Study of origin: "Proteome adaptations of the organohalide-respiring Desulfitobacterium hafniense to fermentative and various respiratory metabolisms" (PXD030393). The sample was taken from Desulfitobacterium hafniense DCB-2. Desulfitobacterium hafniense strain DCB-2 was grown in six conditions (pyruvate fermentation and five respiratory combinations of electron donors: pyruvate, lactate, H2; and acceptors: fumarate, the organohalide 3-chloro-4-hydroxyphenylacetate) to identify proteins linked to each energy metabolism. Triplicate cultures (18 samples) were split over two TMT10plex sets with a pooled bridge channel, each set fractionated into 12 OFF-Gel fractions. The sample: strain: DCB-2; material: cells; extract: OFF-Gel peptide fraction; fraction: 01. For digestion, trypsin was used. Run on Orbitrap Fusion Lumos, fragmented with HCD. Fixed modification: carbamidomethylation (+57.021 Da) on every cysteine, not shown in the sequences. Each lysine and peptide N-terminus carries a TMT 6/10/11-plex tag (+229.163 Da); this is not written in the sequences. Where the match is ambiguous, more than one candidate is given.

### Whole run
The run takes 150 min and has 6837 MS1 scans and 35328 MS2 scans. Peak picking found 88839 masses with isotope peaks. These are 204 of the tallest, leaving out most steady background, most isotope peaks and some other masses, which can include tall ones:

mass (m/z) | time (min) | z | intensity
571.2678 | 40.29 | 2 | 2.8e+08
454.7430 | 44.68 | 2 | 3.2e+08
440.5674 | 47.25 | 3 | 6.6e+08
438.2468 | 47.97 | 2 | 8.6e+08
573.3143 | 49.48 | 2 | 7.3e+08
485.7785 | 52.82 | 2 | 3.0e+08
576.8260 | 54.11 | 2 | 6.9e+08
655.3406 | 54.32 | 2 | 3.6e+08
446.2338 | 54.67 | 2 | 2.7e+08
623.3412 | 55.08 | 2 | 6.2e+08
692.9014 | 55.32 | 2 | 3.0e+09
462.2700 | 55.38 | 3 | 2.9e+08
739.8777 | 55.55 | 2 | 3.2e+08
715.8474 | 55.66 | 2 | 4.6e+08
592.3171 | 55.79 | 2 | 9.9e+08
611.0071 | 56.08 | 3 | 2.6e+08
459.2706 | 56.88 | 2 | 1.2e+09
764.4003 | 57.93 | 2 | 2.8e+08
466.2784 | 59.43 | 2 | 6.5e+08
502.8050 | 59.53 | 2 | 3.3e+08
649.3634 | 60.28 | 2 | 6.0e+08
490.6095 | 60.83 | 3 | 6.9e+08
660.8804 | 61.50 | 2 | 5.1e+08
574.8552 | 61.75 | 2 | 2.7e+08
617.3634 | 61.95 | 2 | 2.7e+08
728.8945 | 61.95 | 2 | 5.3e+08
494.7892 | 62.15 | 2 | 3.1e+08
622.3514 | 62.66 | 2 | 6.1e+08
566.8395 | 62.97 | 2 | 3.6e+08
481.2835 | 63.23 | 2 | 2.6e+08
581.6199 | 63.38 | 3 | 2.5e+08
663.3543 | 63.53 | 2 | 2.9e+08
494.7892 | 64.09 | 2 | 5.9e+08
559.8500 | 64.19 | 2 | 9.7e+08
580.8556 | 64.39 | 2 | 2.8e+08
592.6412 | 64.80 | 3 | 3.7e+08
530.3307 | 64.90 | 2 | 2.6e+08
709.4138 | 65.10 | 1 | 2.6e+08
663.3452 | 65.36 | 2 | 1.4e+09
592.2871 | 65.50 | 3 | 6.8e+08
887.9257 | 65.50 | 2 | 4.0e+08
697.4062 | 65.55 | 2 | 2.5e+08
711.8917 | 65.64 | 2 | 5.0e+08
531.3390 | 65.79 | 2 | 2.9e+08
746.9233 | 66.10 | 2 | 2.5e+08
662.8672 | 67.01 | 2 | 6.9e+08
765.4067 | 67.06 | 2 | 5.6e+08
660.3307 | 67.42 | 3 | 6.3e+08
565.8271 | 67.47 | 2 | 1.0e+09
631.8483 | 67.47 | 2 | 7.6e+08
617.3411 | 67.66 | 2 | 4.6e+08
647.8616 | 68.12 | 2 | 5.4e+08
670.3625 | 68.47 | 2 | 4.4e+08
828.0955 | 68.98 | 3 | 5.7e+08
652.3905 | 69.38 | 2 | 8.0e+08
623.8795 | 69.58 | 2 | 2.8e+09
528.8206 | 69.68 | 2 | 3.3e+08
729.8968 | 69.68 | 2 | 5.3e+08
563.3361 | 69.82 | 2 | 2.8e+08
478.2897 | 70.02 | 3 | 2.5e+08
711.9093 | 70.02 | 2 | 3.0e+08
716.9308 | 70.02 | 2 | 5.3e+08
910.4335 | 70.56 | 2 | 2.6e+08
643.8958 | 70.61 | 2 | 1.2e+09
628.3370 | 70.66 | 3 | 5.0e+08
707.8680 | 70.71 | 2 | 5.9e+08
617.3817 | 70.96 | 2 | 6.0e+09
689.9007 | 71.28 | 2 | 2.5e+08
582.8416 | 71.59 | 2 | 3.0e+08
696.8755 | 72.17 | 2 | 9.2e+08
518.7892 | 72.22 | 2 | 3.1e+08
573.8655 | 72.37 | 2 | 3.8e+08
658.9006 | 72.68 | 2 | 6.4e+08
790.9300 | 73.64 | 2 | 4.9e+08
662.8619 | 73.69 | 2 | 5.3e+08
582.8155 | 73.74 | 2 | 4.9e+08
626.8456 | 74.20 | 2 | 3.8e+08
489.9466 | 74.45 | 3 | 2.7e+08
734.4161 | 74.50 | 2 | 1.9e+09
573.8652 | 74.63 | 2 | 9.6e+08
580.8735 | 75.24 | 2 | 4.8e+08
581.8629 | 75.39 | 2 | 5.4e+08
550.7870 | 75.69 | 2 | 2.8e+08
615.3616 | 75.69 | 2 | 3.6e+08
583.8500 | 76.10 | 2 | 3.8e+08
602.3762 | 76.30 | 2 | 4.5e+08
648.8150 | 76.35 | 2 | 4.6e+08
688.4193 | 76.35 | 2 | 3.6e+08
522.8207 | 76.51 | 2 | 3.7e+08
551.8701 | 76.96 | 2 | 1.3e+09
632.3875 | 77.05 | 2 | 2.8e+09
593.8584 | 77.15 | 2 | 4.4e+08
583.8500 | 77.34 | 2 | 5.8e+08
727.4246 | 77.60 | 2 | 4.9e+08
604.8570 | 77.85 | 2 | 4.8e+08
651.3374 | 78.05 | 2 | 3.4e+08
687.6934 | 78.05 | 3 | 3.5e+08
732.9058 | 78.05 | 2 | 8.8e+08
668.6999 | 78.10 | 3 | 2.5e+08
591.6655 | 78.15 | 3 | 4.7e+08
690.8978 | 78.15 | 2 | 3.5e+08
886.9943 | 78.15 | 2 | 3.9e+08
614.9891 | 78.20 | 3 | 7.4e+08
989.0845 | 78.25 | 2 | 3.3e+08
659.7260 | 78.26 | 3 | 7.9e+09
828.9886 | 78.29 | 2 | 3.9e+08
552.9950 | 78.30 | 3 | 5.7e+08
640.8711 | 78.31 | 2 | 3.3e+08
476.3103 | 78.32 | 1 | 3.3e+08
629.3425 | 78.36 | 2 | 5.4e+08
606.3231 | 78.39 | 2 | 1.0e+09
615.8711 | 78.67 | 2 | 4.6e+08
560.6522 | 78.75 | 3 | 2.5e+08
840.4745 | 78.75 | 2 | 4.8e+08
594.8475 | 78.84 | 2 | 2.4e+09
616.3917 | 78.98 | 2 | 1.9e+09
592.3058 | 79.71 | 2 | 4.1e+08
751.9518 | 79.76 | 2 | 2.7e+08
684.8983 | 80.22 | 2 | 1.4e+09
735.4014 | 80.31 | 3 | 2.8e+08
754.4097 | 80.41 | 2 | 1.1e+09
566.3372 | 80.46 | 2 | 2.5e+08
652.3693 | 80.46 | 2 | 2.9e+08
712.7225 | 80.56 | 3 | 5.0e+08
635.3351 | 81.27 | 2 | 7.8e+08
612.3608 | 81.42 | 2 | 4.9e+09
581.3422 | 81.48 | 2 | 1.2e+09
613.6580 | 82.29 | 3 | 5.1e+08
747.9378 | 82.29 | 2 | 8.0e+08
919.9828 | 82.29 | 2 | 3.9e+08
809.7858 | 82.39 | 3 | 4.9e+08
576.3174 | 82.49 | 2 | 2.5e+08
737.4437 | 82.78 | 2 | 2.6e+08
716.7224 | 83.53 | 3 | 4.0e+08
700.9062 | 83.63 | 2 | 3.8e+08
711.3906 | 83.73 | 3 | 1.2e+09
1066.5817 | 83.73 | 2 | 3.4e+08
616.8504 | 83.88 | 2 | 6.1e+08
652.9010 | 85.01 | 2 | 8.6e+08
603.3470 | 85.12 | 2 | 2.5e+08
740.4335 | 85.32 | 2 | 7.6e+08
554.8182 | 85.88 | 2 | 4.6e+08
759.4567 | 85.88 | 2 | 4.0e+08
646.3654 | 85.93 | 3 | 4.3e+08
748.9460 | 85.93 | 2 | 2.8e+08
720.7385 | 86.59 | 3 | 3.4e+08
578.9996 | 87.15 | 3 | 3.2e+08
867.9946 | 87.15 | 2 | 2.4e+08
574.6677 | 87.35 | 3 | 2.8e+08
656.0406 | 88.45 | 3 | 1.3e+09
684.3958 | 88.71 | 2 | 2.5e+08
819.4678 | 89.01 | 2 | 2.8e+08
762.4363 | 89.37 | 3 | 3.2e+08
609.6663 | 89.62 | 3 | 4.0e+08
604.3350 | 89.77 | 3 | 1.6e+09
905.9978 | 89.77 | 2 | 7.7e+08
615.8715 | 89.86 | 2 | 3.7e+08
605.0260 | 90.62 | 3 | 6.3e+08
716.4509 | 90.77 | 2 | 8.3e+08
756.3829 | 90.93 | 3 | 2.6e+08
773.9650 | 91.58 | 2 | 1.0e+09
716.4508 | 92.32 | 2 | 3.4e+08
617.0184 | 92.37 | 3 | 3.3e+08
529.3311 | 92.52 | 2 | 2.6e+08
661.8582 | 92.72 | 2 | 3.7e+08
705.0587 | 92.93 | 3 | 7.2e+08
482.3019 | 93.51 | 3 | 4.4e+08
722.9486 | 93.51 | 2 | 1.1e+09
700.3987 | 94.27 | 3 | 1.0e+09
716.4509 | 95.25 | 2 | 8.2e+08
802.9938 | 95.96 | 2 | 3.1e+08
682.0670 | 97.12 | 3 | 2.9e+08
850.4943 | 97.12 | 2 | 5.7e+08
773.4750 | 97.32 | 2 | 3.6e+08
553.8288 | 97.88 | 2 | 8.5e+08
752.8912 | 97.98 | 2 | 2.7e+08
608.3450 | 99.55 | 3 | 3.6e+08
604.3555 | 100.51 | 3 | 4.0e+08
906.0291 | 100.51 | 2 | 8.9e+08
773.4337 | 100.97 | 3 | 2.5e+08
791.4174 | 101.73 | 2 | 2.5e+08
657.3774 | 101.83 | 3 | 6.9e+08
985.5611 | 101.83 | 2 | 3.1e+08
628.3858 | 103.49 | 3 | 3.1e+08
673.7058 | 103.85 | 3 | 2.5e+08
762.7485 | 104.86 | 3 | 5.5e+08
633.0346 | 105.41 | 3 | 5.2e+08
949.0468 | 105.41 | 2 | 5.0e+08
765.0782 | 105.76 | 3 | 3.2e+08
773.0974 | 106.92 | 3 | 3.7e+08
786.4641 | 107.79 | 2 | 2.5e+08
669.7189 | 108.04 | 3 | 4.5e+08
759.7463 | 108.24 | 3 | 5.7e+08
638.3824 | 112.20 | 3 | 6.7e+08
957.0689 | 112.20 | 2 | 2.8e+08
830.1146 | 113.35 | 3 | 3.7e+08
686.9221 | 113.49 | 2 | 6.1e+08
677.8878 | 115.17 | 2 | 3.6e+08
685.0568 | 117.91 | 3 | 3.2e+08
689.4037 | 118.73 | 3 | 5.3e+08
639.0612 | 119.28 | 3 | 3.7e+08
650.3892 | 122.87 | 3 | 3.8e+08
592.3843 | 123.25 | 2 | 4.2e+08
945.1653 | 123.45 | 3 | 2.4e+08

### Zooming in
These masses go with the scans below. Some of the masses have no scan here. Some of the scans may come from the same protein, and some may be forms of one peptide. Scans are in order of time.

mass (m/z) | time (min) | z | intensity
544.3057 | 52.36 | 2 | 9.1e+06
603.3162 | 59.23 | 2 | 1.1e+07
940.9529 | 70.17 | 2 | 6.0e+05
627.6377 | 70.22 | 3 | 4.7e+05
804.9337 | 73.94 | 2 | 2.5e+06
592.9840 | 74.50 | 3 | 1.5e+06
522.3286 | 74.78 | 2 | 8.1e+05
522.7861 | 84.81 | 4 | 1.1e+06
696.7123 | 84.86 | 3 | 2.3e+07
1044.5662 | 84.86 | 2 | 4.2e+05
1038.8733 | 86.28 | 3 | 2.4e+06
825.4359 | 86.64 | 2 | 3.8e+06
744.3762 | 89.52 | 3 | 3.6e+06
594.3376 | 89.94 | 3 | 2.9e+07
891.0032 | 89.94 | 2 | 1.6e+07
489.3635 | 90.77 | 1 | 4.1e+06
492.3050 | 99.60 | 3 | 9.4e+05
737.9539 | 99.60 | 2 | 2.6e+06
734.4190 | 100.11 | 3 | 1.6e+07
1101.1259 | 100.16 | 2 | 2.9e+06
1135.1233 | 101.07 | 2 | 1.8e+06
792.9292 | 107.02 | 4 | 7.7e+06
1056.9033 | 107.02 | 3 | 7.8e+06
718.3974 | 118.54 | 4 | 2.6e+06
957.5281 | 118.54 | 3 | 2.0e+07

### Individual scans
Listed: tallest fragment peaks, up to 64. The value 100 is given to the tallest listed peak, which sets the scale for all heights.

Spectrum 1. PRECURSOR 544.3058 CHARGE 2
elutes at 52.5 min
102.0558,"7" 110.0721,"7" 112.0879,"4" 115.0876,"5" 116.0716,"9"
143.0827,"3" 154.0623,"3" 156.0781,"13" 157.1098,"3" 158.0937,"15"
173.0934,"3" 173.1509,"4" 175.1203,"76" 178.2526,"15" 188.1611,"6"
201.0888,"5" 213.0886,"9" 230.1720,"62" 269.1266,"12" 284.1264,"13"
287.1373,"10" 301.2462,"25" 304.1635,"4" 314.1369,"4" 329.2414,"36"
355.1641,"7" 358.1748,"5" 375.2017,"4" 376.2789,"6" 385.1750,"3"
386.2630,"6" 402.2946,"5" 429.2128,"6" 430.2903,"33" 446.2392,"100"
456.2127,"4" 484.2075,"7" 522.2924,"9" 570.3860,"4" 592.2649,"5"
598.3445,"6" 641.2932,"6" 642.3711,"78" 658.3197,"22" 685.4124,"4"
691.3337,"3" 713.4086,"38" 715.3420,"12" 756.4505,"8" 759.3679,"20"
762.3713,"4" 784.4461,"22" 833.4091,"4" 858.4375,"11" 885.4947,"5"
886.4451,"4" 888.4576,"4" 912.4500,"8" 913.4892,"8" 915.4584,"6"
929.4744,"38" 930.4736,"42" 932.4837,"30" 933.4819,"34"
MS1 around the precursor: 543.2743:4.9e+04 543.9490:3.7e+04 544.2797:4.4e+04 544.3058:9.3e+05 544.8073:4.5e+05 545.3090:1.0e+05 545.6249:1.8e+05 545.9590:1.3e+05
Interpreted peaks:
immonium E	102.0558
immonium R-NH3	112.0879
int. AA-CO	115.0876
int. AA	143.0827
y1-H2O	157.1098
y1-NH3	158.0937
int. AE-CO	173.0934
y1	175.1203
int. AE	201.0888
int. PD	213.0886
tag ion	230.1720
int. PDA	284.1264
y2-NH3	287.1373
a1	301.2462
y2	304.1635
int. TPD	314.1369
b1	329.2414
int. PDAA	355.1641
y3-NH3	358.1748
y3	375.2017
int. TPDA	385.1750
a2	402.2946
y4-NH3	429.2128
b2	430.2903
y4	446.2392
int. PDAAE	484.2075
y6-NH3	641.2932
b4	642.3711
y6	658.3197
a5	685.4124
b5	713.4086
a6	756.4505
y7	759.3679
b6	784.4461
a7	885.4947
b7	913.4892
Top hit: VTPDAAER
ID confidence: 99%

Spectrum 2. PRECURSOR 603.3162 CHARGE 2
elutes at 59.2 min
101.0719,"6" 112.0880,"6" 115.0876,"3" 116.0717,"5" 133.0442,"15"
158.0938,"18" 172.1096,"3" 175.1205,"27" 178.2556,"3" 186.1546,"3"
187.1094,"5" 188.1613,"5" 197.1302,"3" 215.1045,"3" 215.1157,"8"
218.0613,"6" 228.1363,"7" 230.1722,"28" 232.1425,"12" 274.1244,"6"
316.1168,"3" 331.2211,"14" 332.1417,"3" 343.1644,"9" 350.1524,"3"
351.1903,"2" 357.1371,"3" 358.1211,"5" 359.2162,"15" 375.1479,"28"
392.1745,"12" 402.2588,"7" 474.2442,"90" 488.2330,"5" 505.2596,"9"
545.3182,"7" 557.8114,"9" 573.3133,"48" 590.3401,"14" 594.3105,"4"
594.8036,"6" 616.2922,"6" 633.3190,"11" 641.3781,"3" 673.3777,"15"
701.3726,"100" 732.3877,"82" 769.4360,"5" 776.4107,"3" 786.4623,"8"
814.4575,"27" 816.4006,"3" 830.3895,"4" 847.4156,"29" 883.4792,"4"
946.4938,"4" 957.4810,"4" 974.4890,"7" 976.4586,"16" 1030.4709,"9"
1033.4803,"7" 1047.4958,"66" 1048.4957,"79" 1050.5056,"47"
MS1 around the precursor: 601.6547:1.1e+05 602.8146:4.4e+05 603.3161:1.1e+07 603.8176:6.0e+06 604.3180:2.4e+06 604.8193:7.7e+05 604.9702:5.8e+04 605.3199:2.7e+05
Interpreted peaks:
immonium Q	101.0719
immonium R-NH3	112.0880
immonium C(cam)	133.0442
y1-NH3	158.0938
y1	175.1205
int. DV-CO	187.1094
int. DV	215.1045
y2-NH3	215.1157
int. CG	218.0613
int. VQ	228.1363
tag ion	230.1722
y2	232.1425
int. IC	274.1244
a1	331.2211
int. DVQ	343.1644
b1	359.2162
y3-NH3	375.1479
y3	392.1745
b2	474.2442
y4-NH3	488.2330
y4	505.2596
a3	545.3182
b3	573.3133
precursor-H2O++	594.3105
precursor-NH3++	594.8036
y5-NH3	616.2922
y5	633.3190
a4	673.3777
b4	701.3726
y6	732.3877
a5	786.4623
b5	814.4575
y7-NH3	830.3895
y7	847.4156
a6	946.4938
b6	974.4890
Top hit: EDVQICGR
ID confidence: 99%

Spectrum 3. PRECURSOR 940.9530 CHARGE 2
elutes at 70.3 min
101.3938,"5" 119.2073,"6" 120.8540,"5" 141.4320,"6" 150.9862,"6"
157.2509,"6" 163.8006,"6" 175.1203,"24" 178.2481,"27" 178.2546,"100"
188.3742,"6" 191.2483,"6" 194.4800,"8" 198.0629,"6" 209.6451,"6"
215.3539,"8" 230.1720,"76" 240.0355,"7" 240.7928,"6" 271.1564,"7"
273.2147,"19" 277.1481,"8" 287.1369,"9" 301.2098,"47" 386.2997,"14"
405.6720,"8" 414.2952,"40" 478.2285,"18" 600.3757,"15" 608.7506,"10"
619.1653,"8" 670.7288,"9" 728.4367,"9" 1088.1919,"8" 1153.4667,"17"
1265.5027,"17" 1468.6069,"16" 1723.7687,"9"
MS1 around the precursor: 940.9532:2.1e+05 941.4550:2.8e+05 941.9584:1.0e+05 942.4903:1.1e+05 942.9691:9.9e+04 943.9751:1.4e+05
Interpreted peaks:
y1	175.1203
tag ion	230.1720
a1	273.2147
y2-NH3	287.1369
b1	301.2098
a2	386.2997
b2	414.2952
y4	478.2285
b3	600.3757
b4	728.4367
y11	1153.4667
Top hit: ALWQGSGSEEESSER
ID confidence: 90%

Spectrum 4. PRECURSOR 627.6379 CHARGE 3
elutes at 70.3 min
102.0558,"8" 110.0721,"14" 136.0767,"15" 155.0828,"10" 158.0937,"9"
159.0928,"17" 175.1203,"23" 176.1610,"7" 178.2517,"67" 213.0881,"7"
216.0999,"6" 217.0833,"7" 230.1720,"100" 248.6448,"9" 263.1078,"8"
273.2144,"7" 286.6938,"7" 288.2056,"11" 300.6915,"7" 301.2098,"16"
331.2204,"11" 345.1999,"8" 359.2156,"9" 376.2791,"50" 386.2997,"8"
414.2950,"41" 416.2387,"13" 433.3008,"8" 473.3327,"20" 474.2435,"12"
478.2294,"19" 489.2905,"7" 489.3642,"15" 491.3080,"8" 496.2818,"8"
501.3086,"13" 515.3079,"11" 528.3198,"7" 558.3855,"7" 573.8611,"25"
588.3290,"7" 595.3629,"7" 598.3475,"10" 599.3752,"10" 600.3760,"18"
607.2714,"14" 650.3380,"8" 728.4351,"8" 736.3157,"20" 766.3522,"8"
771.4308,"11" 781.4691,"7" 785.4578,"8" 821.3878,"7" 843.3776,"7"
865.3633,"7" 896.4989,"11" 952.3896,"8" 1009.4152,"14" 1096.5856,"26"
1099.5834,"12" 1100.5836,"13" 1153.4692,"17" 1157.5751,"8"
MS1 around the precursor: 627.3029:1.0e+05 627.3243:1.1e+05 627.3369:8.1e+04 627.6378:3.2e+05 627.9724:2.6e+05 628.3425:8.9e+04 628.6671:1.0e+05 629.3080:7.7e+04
Same neutral mass as scan 3, in a different charge state and at about the same time. The peaks in common include that scan's b1, b2, b3, b4, y1, y4 and y11.
Interpreted peaks:
immonium E	102.0558
y1-NH3	158.0937
immonium W	159.0928
y1	175.1203
tag ion	230.1720
a1	273.2144
b1	301.2098
a2	386.2997
b2	414.2950
y4	478.2294
b3	600.3760
y5	607.2714
b4	728.4351
y6	736.3157
b5	785.4578
y7	865.3633
y8	952.3896
y9	1009.4152
y11	1153.4692
Top hit: ALWQGSGSEEESSER
ID confidence: 99%

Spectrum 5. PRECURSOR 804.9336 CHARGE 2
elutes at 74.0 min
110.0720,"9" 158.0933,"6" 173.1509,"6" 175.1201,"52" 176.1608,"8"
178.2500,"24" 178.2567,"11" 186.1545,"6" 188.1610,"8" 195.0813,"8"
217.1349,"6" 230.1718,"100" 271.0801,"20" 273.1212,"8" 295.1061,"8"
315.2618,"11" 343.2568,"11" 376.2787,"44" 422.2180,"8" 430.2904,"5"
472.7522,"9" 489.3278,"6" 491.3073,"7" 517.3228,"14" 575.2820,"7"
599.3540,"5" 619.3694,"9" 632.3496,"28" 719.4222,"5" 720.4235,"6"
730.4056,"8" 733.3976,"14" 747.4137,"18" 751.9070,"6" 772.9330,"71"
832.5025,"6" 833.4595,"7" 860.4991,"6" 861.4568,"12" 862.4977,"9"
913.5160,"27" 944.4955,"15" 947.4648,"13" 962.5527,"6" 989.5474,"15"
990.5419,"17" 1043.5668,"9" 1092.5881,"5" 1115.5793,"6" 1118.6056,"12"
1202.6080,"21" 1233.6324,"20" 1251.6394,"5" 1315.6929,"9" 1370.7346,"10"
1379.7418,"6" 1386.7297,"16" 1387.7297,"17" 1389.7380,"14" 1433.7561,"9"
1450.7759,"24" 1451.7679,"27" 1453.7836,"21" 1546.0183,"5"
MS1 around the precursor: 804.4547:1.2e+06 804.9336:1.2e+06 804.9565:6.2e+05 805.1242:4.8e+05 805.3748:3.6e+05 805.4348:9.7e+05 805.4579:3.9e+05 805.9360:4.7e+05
Interpreted peaks:
y1-NH3	158.0933
y1	175.1201
tag ion	230.1718
y2-NH3	273.1212
a1	315.2618
b1	343.2568
b2	430.2904
a3	489.3278
b3	517.3228
b4	632.3496
b5	733.3976
precursor-CH4SO++	772.9330
a6	833.4595
b6	861.4568
y8-CH4SO	913.5160
b7-CH4SO	944.4955
b8-CH4SO	1043.5668
y10-CH4SO	1115.5793
y11-CH4SO	1202.6080
Top hit: LSSDTQM[+15.9949]VVIDR
ID confidence: 99%

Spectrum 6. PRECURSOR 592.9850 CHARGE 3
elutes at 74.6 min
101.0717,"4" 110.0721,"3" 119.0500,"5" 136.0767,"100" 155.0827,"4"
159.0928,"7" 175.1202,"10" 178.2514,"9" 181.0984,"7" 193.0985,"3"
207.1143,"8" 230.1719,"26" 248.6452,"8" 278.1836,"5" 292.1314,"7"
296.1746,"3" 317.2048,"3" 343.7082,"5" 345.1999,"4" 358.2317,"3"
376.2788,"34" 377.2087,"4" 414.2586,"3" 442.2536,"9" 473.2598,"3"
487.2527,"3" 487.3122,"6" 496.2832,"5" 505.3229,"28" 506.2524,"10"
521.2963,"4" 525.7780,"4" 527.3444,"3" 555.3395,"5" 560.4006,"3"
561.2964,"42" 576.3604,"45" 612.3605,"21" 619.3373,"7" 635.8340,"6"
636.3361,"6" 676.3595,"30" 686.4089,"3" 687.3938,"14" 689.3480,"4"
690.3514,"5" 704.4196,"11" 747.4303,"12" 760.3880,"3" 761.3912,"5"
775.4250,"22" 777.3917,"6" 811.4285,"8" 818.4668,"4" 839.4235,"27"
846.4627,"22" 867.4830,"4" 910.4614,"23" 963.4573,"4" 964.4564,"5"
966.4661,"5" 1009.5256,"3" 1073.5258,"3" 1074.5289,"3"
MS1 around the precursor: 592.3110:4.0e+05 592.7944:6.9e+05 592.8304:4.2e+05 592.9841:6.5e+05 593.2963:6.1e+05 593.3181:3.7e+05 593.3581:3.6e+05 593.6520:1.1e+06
Interpreted peaks:
immonium Q	101.0717
immonium Y	136.0767
tag ion	230.1719
int. YQ	292.1314
y4-H2O++	343.7082
y1	376.2788
b1	377.2087
b2-CH4SO	442.2536
y2-H2O	487.3122
y2	505.3229
b2	506.2524
b3-CH4SO	555.3395
y3	576.3604
b4-CH4SO	612.3605
b3	619.3373
b4	676.3595
y4-H2O	686.4089
y4-NH3	687.3938
y4	704.4196
b5-CH4SO	775.4250
a5	811.4285
b5	839.4235
b6-CH4SO	846.4627
y5	867.4830
b6	910.4614
b7-CH4SO	1009.5256
b7	1073.5258
b7 iso1	1074.5289
Top hit: M[+15.9949]EIGYAYQAEK
ID confidence: 99%

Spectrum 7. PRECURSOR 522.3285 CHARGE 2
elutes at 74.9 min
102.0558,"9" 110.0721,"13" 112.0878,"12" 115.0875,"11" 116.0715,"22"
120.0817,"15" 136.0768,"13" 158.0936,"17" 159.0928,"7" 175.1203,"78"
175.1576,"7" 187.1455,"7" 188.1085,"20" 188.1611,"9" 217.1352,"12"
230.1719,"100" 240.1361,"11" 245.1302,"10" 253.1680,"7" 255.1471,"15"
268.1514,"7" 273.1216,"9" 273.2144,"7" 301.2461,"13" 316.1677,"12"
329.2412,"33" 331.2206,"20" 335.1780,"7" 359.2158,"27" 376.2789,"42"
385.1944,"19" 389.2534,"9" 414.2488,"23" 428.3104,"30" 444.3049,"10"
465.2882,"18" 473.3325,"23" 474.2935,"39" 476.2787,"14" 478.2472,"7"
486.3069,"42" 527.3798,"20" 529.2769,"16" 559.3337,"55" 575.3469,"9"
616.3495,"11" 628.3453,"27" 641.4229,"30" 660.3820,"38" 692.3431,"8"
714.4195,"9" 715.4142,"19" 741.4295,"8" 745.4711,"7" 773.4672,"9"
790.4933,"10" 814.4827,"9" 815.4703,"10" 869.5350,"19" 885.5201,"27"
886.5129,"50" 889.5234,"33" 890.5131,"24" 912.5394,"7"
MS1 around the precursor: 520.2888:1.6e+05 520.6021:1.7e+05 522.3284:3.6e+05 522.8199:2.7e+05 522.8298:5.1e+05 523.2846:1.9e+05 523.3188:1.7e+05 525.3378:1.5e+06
Interpreted peaks:
immonium R-NH3	112.0878
y1-NH3	158.0936
y1	175.1203
tag ion	230.1719
y2-NH3	273.1216
a1	301.2461
b1	329.2412
b2	428.3104
b3	527.3798
y5	616.3495
b4	641.4229
y6	715.4142
b6	869.5350
Top hit: VVVNLDR
ID confidence: 95%
Further peaks fit a co-eluting peptide: TLDTLRP, charge 2, m/z 522.82; its peaks: y1 116.0715, b2 444.3049, y4 486.3069, b3 559.3337, b4 660.3820, y6 714.4195, b5 773.4672

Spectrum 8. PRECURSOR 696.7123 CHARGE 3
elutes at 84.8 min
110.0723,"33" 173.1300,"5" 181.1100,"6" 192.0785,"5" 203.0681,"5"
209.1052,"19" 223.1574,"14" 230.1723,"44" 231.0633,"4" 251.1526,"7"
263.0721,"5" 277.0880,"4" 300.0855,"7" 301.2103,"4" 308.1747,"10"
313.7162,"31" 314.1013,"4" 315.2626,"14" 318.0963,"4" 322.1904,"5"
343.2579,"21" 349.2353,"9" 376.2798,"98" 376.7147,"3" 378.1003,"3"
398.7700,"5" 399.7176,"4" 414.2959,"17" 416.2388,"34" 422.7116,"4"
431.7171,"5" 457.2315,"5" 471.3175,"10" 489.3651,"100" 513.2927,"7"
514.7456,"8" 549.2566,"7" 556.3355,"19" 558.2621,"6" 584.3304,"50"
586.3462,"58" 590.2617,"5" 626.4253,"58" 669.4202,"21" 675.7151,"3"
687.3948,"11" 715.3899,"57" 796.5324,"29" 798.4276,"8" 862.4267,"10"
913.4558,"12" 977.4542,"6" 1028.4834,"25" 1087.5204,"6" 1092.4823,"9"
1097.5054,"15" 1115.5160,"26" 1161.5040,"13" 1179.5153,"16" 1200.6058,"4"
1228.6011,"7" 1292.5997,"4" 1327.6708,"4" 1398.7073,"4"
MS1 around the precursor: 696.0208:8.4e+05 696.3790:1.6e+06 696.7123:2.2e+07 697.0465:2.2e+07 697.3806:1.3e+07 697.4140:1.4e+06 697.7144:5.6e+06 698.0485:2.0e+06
Interpreted peaks:
immonium H	110.0723
int. AH-CO	181.1100
int. DS	203.0681
int. AH	209.1052
int. HI-CO	223.1574
tag ion	230.1723
int. DD	231.0633
int. HI	251.1526
int. M[+15.9949]D	263.0721
int. EM[+15.9949]	277.0880
int. DDS-H2O	300.0855
int. VAH	308.1747
y3++	313.7162
a1	315.2626
int. DDS	318.0963
int. AHI	322.1904
b1	343.2579
y4++	349.2353
y1	376.2798
int. M[+15.9949]DD	378.1003
y5++	398.7700
b2	414.2959
b3	471.3175
y2	489.3651
b4	586.3462
y3	626.4253
a5	687.3948
b5	715.3899
y5	796.5324
b6-CH4SO	798.4276
b6	862.4267
b7-CH4SO	913.4558
b7	977.4542
b8-CH4SO	1028.4834
b8	1092.4823
b9-CH4SO	1115.5160
b9-H2O	1161.5040
b9	1179.5153
b10-CH4SO	1228.6011
b10	1292.5997
b11-CH4SO	1327.6708
b12-CH4SO	1398.7073
Top hit: IAGDEM[+15.9949]DDSIVAHIK
ID confidence: 99%

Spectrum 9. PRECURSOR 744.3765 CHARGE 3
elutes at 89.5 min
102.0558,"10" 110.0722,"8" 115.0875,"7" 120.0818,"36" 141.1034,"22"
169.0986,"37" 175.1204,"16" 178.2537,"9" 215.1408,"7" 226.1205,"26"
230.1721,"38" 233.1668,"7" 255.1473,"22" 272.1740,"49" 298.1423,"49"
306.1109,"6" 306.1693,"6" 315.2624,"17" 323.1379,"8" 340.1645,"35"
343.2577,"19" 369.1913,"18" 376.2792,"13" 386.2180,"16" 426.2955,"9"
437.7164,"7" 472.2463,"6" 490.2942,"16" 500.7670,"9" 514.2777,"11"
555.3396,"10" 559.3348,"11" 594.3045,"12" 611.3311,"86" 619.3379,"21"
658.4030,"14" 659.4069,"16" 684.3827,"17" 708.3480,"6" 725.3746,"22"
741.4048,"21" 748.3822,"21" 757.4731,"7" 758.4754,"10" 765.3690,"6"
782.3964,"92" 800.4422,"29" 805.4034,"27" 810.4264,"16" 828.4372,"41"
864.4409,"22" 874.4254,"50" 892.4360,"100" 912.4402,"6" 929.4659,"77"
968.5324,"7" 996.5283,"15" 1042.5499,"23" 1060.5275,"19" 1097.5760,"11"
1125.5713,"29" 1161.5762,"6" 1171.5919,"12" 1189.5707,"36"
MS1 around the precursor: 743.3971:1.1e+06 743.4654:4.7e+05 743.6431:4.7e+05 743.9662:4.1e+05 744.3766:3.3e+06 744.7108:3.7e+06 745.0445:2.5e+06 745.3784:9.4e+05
Interpreted peaks:
immonium E	102.0558
immonium F	120.0818
int. PA-CO	141.1034
int. PA	169.0986
y1	175.1204
int. PQ	226.1205
tag ion	230.1721
y2-NH3	255.1473
y2	272.1740
int. PAE	298.1423
y5++	306.1693
a1	315.2624
int. NPQ	340.1645
b1	343.2577
y3-NH3	369.1913
y3	386.2180
b2-CH4SO	426.2955
b2	490.2942
y4	514.2777
b3-CH4SO	555.3396
y5-NH3	594.3045
y5	611.3311
b3	619.3379
b4-CH4SO	684.3827
y6-NH3	708.3480
y6	725.3746
b5-CH4SO	741.4048
b4	748.3822
y7-NH3	765.3690
y7	782.3964
b5	805.4034
b6-CH4SO	828.4372
a6	864.4409
b6-H2O	874.4254
b6	892.4360
y8-NH3	912.4402
y8	929.4659
b8-CH4SO	996.5283
y9	1042.5499
b8	1060.5275
b9-CH4SO	1125.5713
a9	1161.5762
y10	1171.5919
b9	1189.5707
Top hit: IM[+15.9949]EEGSPAELFGNPQNPR
ID confidence: 99%

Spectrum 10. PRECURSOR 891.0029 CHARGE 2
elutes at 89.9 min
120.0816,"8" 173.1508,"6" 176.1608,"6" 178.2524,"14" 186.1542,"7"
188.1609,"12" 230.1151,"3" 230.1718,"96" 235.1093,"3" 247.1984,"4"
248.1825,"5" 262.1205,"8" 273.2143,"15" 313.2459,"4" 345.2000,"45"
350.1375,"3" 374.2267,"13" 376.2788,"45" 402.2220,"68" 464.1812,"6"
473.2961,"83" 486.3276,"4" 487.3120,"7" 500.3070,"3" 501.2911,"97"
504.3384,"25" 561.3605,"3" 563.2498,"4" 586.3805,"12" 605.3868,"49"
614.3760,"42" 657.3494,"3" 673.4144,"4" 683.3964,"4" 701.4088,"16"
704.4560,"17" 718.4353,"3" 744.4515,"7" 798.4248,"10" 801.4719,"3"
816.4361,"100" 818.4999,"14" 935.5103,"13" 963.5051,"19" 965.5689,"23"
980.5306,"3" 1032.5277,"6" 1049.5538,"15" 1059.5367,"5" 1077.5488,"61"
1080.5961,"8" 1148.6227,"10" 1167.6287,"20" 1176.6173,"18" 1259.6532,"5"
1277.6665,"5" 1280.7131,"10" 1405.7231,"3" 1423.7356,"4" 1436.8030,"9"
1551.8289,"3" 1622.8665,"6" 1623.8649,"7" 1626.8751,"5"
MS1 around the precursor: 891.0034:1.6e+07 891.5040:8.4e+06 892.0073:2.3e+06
Interpreted peaks:
immonium F	120.0816
int. TQ	230.1151
tag ion	230.1718
int. FN	262.1205
b1	345.2000
int. SDF	350.1375
a2	374.2267
y1	376.2788
b2	402.2220
int. SDFN	464.1812
a3	473.2961
y2-H2O	486.3276
y2-NH3	487.3120
b3	501.2911
y2	504.3384
a4	586.3805
y3	605.3868
b4	614.3760
a5	673.4144
b5-H2O	683.3964
b5	701.4088
y4	704.4560
b6-H2O	798.4248
y5-NH3	801.4719
b6	816.4361
y5	818.4999
a7	935.5103
b7	963.5051
y6	965.5689
a8	1049.5538
b8-H2O	1059.5367
b8	1077.5488
y7	1080.5961
a9	1148.6227
y8	1167.6287
b9	1176.6173
b10-H2O	1259.6532
b10	1277.6665
y9	1280.7131
b11	1405.7231
y11	1436.8030
Top hit: DGVISDFNVTQK
ID confidence: 99%

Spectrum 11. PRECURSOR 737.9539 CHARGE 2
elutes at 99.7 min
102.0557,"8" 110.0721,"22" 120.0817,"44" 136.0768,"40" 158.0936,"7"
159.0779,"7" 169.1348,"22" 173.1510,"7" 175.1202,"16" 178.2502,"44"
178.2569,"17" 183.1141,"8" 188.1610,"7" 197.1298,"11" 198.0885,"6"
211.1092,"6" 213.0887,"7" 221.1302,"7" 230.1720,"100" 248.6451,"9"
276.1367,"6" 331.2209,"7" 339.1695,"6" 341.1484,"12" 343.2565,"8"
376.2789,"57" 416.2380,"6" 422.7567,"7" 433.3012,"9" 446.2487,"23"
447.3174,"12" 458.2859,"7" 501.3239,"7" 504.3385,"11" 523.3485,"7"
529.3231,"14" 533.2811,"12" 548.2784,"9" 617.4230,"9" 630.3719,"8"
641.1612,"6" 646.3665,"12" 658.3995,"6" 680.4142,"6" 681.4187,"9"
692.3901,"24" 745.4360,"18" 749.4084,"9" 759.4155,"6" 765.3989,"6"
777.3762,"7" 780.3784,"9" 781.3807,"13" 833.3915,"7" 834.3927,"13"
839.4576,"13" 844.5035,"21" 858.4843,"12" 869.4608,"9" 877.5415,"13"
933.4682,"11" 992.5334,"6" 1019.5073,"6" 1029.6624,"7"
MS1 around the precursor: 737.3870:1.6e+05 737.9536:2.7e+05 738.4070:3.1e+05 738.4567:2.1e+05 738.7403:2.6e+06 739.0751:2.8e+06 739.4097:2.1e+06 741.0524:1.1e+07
Interpreted peaks:
immonium E	102.0557
tag ion	230.1720
b1	331.2209
y1	376.2789
y2	433.3012
b2	446.2487
y3	504.3385
y4	617.4230
b4	630.3719
b5	759.4155
b6	858.4843
y8	1029.6624
Top hit: TDIAEVLAGK
ID confidence: 99%

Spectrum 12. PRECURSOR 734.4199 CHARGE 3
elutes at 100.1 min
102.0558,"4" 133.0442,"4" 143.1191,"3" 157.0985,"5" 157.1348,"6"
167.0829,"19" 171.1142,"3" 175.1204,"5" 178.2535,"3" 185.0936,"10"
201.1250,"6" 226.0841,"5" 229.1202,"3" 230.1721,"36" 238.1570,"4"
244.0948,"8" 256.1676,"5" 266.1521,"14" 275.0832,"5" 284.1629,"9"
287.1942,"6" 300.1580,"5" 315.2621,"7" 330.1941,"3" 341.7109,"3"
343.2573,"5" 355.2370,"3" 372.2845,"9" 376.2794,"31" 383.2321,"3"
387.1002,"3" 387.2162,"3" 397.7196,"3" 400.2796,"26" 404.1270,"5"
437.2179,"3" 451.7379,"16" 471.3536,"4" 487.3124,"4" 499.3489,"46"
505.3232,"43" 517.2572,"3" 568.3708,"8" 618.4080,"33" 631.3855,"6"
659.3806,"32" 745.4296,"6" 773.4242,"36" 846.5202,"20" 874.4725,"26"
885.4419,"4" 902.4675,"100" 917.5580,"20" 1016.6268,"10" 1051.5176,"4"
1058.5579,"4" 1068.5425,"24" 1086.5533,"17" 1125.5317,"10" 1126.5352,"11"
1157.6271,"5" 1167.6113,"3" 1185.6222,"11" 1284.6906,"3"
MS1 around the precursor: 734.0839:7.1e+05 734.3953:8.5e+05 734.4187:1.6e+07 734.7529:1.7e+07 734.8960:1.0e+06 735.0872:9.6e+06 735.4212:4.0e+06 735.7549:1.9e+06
Interpreted peaks:
immonium E	102.0558
immonium C(cam)	133.0442
int. VA-CO	143.1191
int. PS-CO	157.0985
int. PS-H2O	167.0829
int. VA	171.1142
int. PS	185.0936
int. ID-CO	201.1250
int. NE-H2O	226.0841
int. ID	229.1202
tag ion	230.1721
int. NE	244.0948
int. PSV-H2O	266.1521
int. CN	275.0832
int. PSV	284.1629
b1	287.1942
int. AID	300.1580
a2	372.2845
y1	376.2794
int. PSVV	383.2321
b2	400.2796
int. CNE	404.1270
a3	471.3536
y2-H2O	487.3124
b3	499.3489
y2	505.3232
y3	618.4080
a4	631.3855
b4	659.3806
a5	745.4296
b5	773.4242
y5	846.5202
a6	874.4725
b6-NH3	885.4419
b6	902.4675
y6	917.5580
y7	1016.6268
a8	1058.5579
b8-H2O	1068.5425
b8	1086.5533
a9	1157.6271
b9-H2O	1167.6113
b9	1185.6222
b10	1284.6906
Top hit: GIVCNEPSVVAIDIEK
ID confidence: 99%

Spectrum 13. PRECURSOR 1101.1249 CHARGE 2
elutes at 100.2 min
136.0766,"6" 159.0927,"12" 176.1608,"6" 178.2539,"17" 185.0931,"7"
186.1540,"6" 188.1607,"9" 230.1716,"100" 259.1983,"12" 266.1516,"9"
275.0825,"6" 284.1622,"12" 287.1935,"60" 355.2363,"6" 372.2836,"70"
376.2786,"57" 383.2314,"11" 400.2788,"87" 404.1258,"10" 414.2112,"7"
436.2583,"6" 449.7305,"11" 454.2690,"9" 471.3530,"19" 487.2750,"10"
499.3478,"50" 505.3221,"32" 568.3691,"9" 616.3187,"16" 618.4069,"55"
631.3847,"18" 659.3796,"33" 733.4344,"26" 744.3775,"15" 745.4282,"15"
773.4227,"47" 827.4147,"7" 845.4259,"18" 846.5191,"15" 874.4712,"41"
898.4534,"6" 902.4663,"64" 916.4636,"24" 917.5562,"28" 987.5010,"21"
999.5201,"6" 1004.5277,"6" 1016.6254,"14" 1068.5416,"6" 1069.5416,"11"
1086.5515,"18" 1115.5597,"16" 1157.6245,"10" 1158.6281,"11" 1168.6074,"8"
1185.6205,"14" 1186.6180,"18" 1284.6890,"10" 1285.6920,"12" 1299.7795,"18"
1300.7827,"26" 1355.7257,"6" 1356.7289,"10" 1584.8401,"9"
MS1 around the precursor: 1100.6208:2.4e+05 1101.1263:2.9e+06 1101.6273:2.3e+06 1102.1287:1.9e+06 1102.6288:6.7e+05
The same neutral mass as scan 12, in a different charge state and at about the same time. Recurring here: scan 12's b9, b10, y1, y2, y3, y5, y6 and y7.
Interpreted peaks:
int. PS	185.0931
tag ion	230.1716
a1	259.1983
int. PSV-H2O	266.1516
int. CN	275.0825
int. PSV	284.1622
b1	287.1935
a2	372.2836
y1	376.2786
int. PSVV	383.2314
b2	400.2788
int. CNE	404.1258
int. PSVVA	454.2690
a3	471.3530
b3	499.3478
y2	505.3221
y3	618.4069
a4	631.3847
b4	659.3796
y4	733.4344
a5	745.4282
b5	773.4227
y5	846.5191
a6	874.4712
b6	902.4663
y6	917.5562
b7	999.5201
y7	1016.6254
b8-H2O	1068.5416
b8	1086.5515
a9	1157.6245
a9 iso1	1158.6281
b9	1185.6205
b9 iso1	1186.6180
b10	1284.6890
b10 iso1	1285.6920
y10	1299.7795
y10 iso1	1300.7827
b11	1355.7257
b11 iso1	1356.7289
Top hit: GIVCNEPSVVAIDIEK
ID confidence: 99%

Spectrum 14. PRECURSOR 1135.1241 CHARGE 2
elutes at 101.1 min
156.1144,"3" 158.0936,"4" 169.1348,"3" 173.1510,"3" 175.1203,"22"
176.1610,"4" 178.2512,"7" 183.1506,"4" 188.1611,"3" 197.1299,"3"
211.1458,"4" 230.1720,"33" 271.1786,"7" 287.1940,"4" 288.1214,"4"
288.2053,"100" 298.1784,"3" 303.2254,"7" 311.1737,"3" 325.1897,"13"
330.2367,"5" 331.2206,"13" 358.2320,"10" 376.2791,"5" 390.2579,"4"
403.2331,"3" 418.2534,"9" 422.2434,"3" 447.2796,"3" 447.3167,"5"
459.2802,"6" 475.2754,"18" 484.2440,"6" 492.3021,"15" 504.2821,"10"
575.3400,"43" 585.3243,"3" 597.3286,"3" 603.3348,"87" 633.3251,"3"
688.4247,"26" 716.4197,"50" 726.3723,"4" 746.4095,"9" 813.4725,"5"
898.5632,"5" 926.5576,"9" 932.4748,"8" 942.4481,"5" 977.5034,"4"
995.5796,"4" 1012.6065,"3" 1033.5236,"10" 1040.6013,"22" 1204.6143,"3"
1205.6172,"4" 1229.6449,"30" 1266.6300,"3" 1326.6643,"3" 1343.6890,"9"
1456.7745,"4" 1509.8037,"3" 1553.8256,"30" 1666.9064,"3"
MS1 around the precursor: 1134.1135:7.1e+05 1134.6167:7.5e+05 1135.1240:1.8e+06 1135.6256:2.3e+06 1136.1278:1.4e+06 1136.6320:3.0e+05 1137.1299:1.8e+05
Interpreted peaks:
y1-NH3	158.0936
int. PV-CO	169.1348
y1	175.1203
int. LP-CO	183.1506
int. PV	197.1299
int. LP	211.1458
tag ion	230.1720
y2-NH3	271.1786
int. TGE	288.1214
y2	288.2053
int. PVT	298.1784
a1	303.2254
int. NPV	311.1737
int. PLN	325.1897
b1	331.2206
a2	390.2579
y3	403.2331
b2	418.2534
int. PLNP	422.2434
a3	447.2796
b3	475.2754
int. PVTGE	484.2440
y4	504.2821
a4	575.3400
b4-H2O	585.3243
int. PVTGEL	597.3286
b4	603.3348
y5	633.3251
a5	688.4247
b5	716.4197
y6	746.4095
b6	813.4725
a7	898.5632
b7	926.5576
y8	932.4748
a8	1012.6065
y9	1033.5236
b8	1040.6013
y11	1229.6449
y12-NH3	1326.6643
y12	1343.6890
y13	1456.7745
y14	1553.8256
y15	1666.9064
Top hit: TSGQLPLNPVTGELETDIR
ID confidence: 99%

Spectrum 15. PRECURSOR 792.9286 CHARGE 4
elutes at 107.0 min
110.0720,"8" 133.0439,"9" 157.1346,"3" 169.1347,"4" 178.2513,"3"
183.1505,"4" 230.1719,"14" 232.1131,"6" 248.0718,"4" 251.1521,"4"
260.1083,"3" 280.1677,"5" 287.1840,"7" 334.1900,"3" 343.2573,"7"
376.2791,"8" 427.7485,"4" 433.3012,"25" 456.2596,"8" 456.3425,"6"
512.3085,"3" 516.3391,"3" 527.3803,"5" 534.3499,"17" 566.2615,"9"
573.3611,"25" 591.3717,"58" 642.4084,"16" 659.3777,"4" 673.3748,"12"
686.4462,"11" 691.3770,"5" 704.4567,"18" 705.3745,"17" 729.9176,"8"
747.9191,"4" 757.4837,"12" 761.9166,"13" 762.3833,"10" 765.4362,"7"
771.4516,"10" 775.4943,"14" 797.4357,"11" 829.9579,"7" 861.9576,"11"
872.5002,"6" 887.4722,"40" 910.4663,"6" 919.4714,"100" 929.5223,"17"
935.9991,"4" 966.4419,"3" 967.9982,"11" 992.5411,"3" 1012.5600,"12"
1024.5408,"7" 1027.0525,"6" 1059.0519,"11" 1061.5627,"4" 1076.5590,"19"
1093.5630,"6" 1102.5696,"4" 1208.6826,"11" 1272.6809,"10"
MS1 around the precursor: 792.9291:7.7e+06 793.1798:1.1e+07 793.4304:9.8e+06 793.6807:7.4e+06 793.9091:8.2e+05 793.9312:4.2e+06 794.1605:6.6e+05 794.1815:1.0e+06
Interpreted peaks:
immonium H	110.0720
immonium C(cam)	133.0439
tag ion	230.1719
int. CV-CO	232.1131
int. SC	248.0718
int. HL	251.1521
int. CV	260.1083
y4-H2O++	287.1840
int. PVH	334.1900
b1	343.2573
y1	376.2791
y2	433.3012
b2	456.3425
y3-H2O	516.3391
b3	527.3803
y3	534.3499
y4-H2O	573.3611
y4	591.3717
b4	642.4084
y5-H2O	686.4462
y5	704.4567
b11++	705.3745
y6-H2O	757.4837
b12++	761.9166
b5	771.4516
y6	775.4943
b13++	797.4357
b14++	861.9576
b6	872.5002
b15-H2O++	910.4663
b15++	919.4714
b7	929.5223
b16++	967.9982
b8-CH4SO	1012.5600
b17++	1024.5408
b18-H2O++	1059.0519
b8	1076.5590
b10-CH4SO	1208.6826
b10	1272.6809
Top hit: LIADETGM[+15.9949]PVHLAEDPLSCVALGTGK
ID confidence: 99%

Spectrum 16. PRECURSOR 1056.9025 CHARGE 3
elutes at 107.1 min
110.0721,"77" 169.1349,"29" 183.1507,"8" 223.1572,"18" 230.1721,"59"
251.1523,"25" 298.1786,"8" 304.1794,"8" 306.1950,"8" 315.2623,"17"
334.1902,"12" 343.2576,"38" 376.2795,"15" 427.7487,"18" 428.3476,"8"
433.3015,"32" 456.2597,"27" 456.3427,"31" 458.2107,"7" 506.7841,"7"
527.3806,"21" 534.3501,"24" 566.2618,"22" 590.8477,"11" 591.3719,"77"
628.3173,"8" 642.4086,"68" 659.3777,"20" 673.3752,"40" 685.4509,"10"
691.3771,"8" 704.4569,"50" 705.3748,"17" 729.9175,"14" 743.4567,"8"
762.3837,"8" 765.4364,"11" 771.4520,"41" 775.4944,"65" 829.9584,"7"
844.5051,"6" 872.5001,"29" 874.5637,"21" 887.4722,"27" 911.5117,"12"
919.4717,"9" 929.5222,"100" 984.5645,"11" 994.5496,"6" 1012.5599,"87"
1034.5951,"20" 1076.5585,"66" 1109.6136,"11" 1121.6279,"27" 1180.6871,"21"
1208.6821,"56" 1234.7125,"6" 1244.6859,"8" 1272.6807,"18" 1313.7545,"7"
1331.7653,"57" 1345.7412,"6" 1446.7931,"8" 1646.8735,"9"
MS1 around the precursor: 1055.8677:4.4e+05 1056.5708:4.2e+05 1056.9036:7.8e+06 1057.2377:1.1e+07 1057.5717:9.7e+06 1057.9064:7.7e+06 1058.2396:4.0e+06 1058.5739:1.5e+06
The same neutral mass as scan 15, at another charge and at about the same time. The peaks in common include scan 15's b11++, b15++, y1, y2, y3, y4, y5 and y6.
Interpreted peaks:
immonium H	110.0721
int. HL-CO	223.1572
tag ion	230.1721
int. HL	251.1523
int. PLS	298.1786
a1	315.2623
int. PVH	334.1902
b1	343.2576
y1	376.2795
a2	428.3476
y2	433.3015
b2	456.3427
int. PLSC	458.2107
b3	527.3806
y3	534.3501
y4	591.3719
int. PLSCVA	628.3173
b4	642.4086
y5	704.4569
b11++	705.3748
a5	743.4567
b5	771.4520
y6	775.4944
a6	844.5051
b6	872.5001
y7	874.5637
b7-H2O	911.5117
b15++	919.4717
b7	929.5222
b8-CH4SO	1012.5599
y8	1034.5951
b8	1076.5585
b9-CH4SO	1109.6136
y9	1121.6279
b10-CH4SO	1208.6821
y10	1234.7125
a10	1244.6859
b10	1272.6807
y11-H2O	1313.7545
y11	1331.7653
b11-CH4SO	1345.7412
y12	1446.7931
y14	1646.8735
Top hit: LIADETGM[+15.9949]PVHLAEDPLSCVALGTGK
ID confidence: 99%

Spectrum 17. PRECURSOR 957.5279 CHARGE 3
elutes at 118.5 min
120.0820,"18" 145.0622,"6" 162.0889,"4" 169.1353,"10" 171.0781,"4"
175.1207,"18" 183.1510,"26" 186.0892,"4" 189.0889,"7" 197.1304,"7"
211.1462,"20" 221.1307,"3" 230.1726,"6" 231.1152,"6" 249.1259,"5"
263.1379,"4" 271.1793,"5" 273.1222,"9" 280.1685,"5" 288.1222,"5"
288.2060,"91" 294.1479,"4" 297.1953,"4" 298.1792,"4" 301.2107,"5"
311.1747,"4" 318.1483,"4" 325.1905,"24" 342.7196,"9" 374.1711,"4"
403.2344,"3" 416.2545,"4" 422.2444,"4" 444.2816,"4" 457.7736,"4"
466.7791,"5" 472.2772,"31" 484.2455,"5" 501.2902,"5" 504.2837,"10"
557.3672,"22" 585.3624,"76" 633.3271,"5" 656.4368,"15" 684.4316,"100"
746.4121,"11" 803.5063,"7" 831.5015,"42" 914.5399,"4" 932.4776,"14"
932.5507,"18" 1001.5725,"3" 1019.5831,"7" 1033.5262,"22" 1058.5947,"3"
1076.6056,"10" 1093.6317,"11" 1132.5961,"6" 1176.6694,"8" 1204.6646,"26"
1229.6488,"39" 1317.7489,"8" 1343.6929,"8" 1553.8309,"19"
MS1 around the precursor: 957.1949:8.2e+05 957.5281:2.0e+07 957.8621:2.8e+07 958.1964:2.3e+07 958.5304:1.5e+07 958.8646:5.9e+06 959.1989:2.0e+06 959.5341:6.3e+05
Relative to scan 14, this peptide measures about 601.33 Da heavier. The peaks in common include scan 14's y4, y5, y6, y8, y9, y11, y12 and y14. Moved by the same mass: that scan's b1 to 932.5507 (b7 here), b2 to 1019.5831 (b8 here), b3 to 1076.6056 (b9 here), b4 to 1204.6646 (b10 here), b5 to 1317.7489 (b11 here).
Interpreted peaks:
immonium F	120.0820
int. SG	145.0622
int. PV-CO	169.1353
int. TS-H2O	171.0781
y1	175.1207
int. LP-CO	183.1510
int. GQ	186.0892
int. TS	189.0889
int. PV	197.1304
int. LP	211.1462
int. FT-CO	221.1307
tag ion	230.1726
int. FT-H2O	231.1152
int. FT	249.1259
y2-NH3	271.1793
int. SGQ	273.1222
int. PVT-H2O	280.1685
int. TGE	288.1222
y2	288.2060
int. PVT	298.1792
b1	301.2107
int. NPV	311.1747
int. PLN	325.1905
int. TSGQ	374.1711
y3	403.2344
int. PLNP	422.2444
a3	444.2816
b3	472.2772
int. PVTGE	484.2455
y4	504.2837
a4	557.3672
b4	585.3624
y5	633.3271
a5	656.4368
b5	684.4316
y6	746.4121
a6	803.5063
b6	831.5015
b7-H2O	914.5399
y8	932.4776
b7	932.5507
b8-H2O	1001.5725
b8	1019.5831
y9	1033.5262
b9-H2O	1058.5947
b9	1076.6056
y10	1132.5961
a10	1176.6694
b10	1204.6646
y11	1229.6488
b11	1317.7489
y12	1343.6929
y14	1553.8309
Top hit: AGNLVFTSGQLPLNPVTGELETDIR
ID confidence: 99%

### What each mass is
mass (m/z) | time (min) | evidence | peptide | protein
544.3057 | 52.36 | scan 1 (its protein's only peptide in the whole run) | VTPDAAER | queA (rests on one peptide)
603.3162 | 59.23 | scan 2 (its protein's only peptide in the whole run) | EDVQICGR | Phage portal protein (B8FZ48) (rests on one peptide)
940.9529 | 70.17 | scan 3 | ALWQGSGSEEESSER | histidine kinase (B8FRJ4)
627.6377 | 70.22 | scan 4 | ALWQGSGSEEESSER | histidine kinase (B8FRJ4)
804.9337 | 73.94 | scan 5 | LSSDTQM[+15.9949]VVIDR | histidine kinase (B8FRJ4)
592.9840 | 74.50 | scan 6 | M[+15.9949]EIGYAYQAEK | mreB
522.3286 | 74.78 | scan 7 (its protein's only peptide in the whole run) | VVVNLDR | fabH (rests on one peptide)
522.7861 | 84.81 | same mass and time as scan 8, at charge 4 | IAGDEM[+15.9949]DDSIVAHIK | mreB
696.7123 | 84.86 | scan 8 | IAGDEM[+15.9949]DDSIVAHIK | mreB
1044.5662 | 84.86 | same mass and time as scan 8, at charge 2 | IAGDEM[+15.9949]DDSIVAHIK | mreB
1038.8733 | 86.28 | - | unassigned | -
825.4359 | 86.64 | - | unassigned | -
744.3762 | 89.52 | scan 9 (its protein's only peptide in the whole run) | IM[+15.9949]EEGSPAELFGNPQNPR | ABC transporter related (B8FYZ3) (rests on one peptide)
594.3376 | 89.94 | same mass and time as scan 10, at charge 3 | DGVISDFNVTQK | mreB
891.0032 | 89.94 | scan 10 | DGVISDFNVTQK | mreB
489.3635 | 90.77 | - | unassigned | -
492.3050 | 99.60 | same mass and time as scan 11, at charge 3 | TDIAEVLAGK | histidine kinase (B8FRJ4)
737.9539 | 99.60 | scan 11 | TDIAEVLAGK | histidine kinase (B8FRJ4)
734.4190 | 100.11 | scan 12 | GIVCNEPSVVAIDIEK | mreB
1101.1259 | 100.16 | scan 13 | GIVCNEPSVVAIDIEK | mreB
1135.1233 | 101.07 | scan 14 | TSGQLPLNPVTGELETDIR | Endoribonuclease L-PSP (B8G261)
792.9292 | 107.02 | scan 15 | LIADETGM[+15.9949]PVHLAEDPLSCVALGTGK | mreB
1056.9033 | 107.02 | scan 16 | LIADETGM[+15.9949]PVHLAEDPLSCVALGTGK | mreB
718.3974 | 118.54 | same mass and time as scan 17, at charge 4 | AGNLVFTSGQLPLNPVTGELETDIR | Endoribonuclease L-PSP (B8G261)
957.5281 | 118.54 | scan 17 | AGNLVFTSGQLPLNPVTGELETDIR | Endoribonuclease L-PSP (B8G261)

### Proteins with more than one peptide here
- Scans 3, 4, 5 and 11: 3 peptides of histidine kinase (Dhaf_3738, B8FRJ4). These scans cover residues 78-89, 136-145 and 306-320 of its 601 residues.
- Scans 6, 8, 10, 12, 13, 15 and 16: 5 peptides of Cell shape-determining protein MreB (mreB, B8FVF4). These scans cover residues 24-39, 68-79, 179-193, 210-220 and 296-321 of its 338 residues.
- Scans 14 and 17: 2 peptides of Endoribonuclease L-PSP (Dhaf_1323, B8G261). These scans cover residues 24-48 of its 126 residues.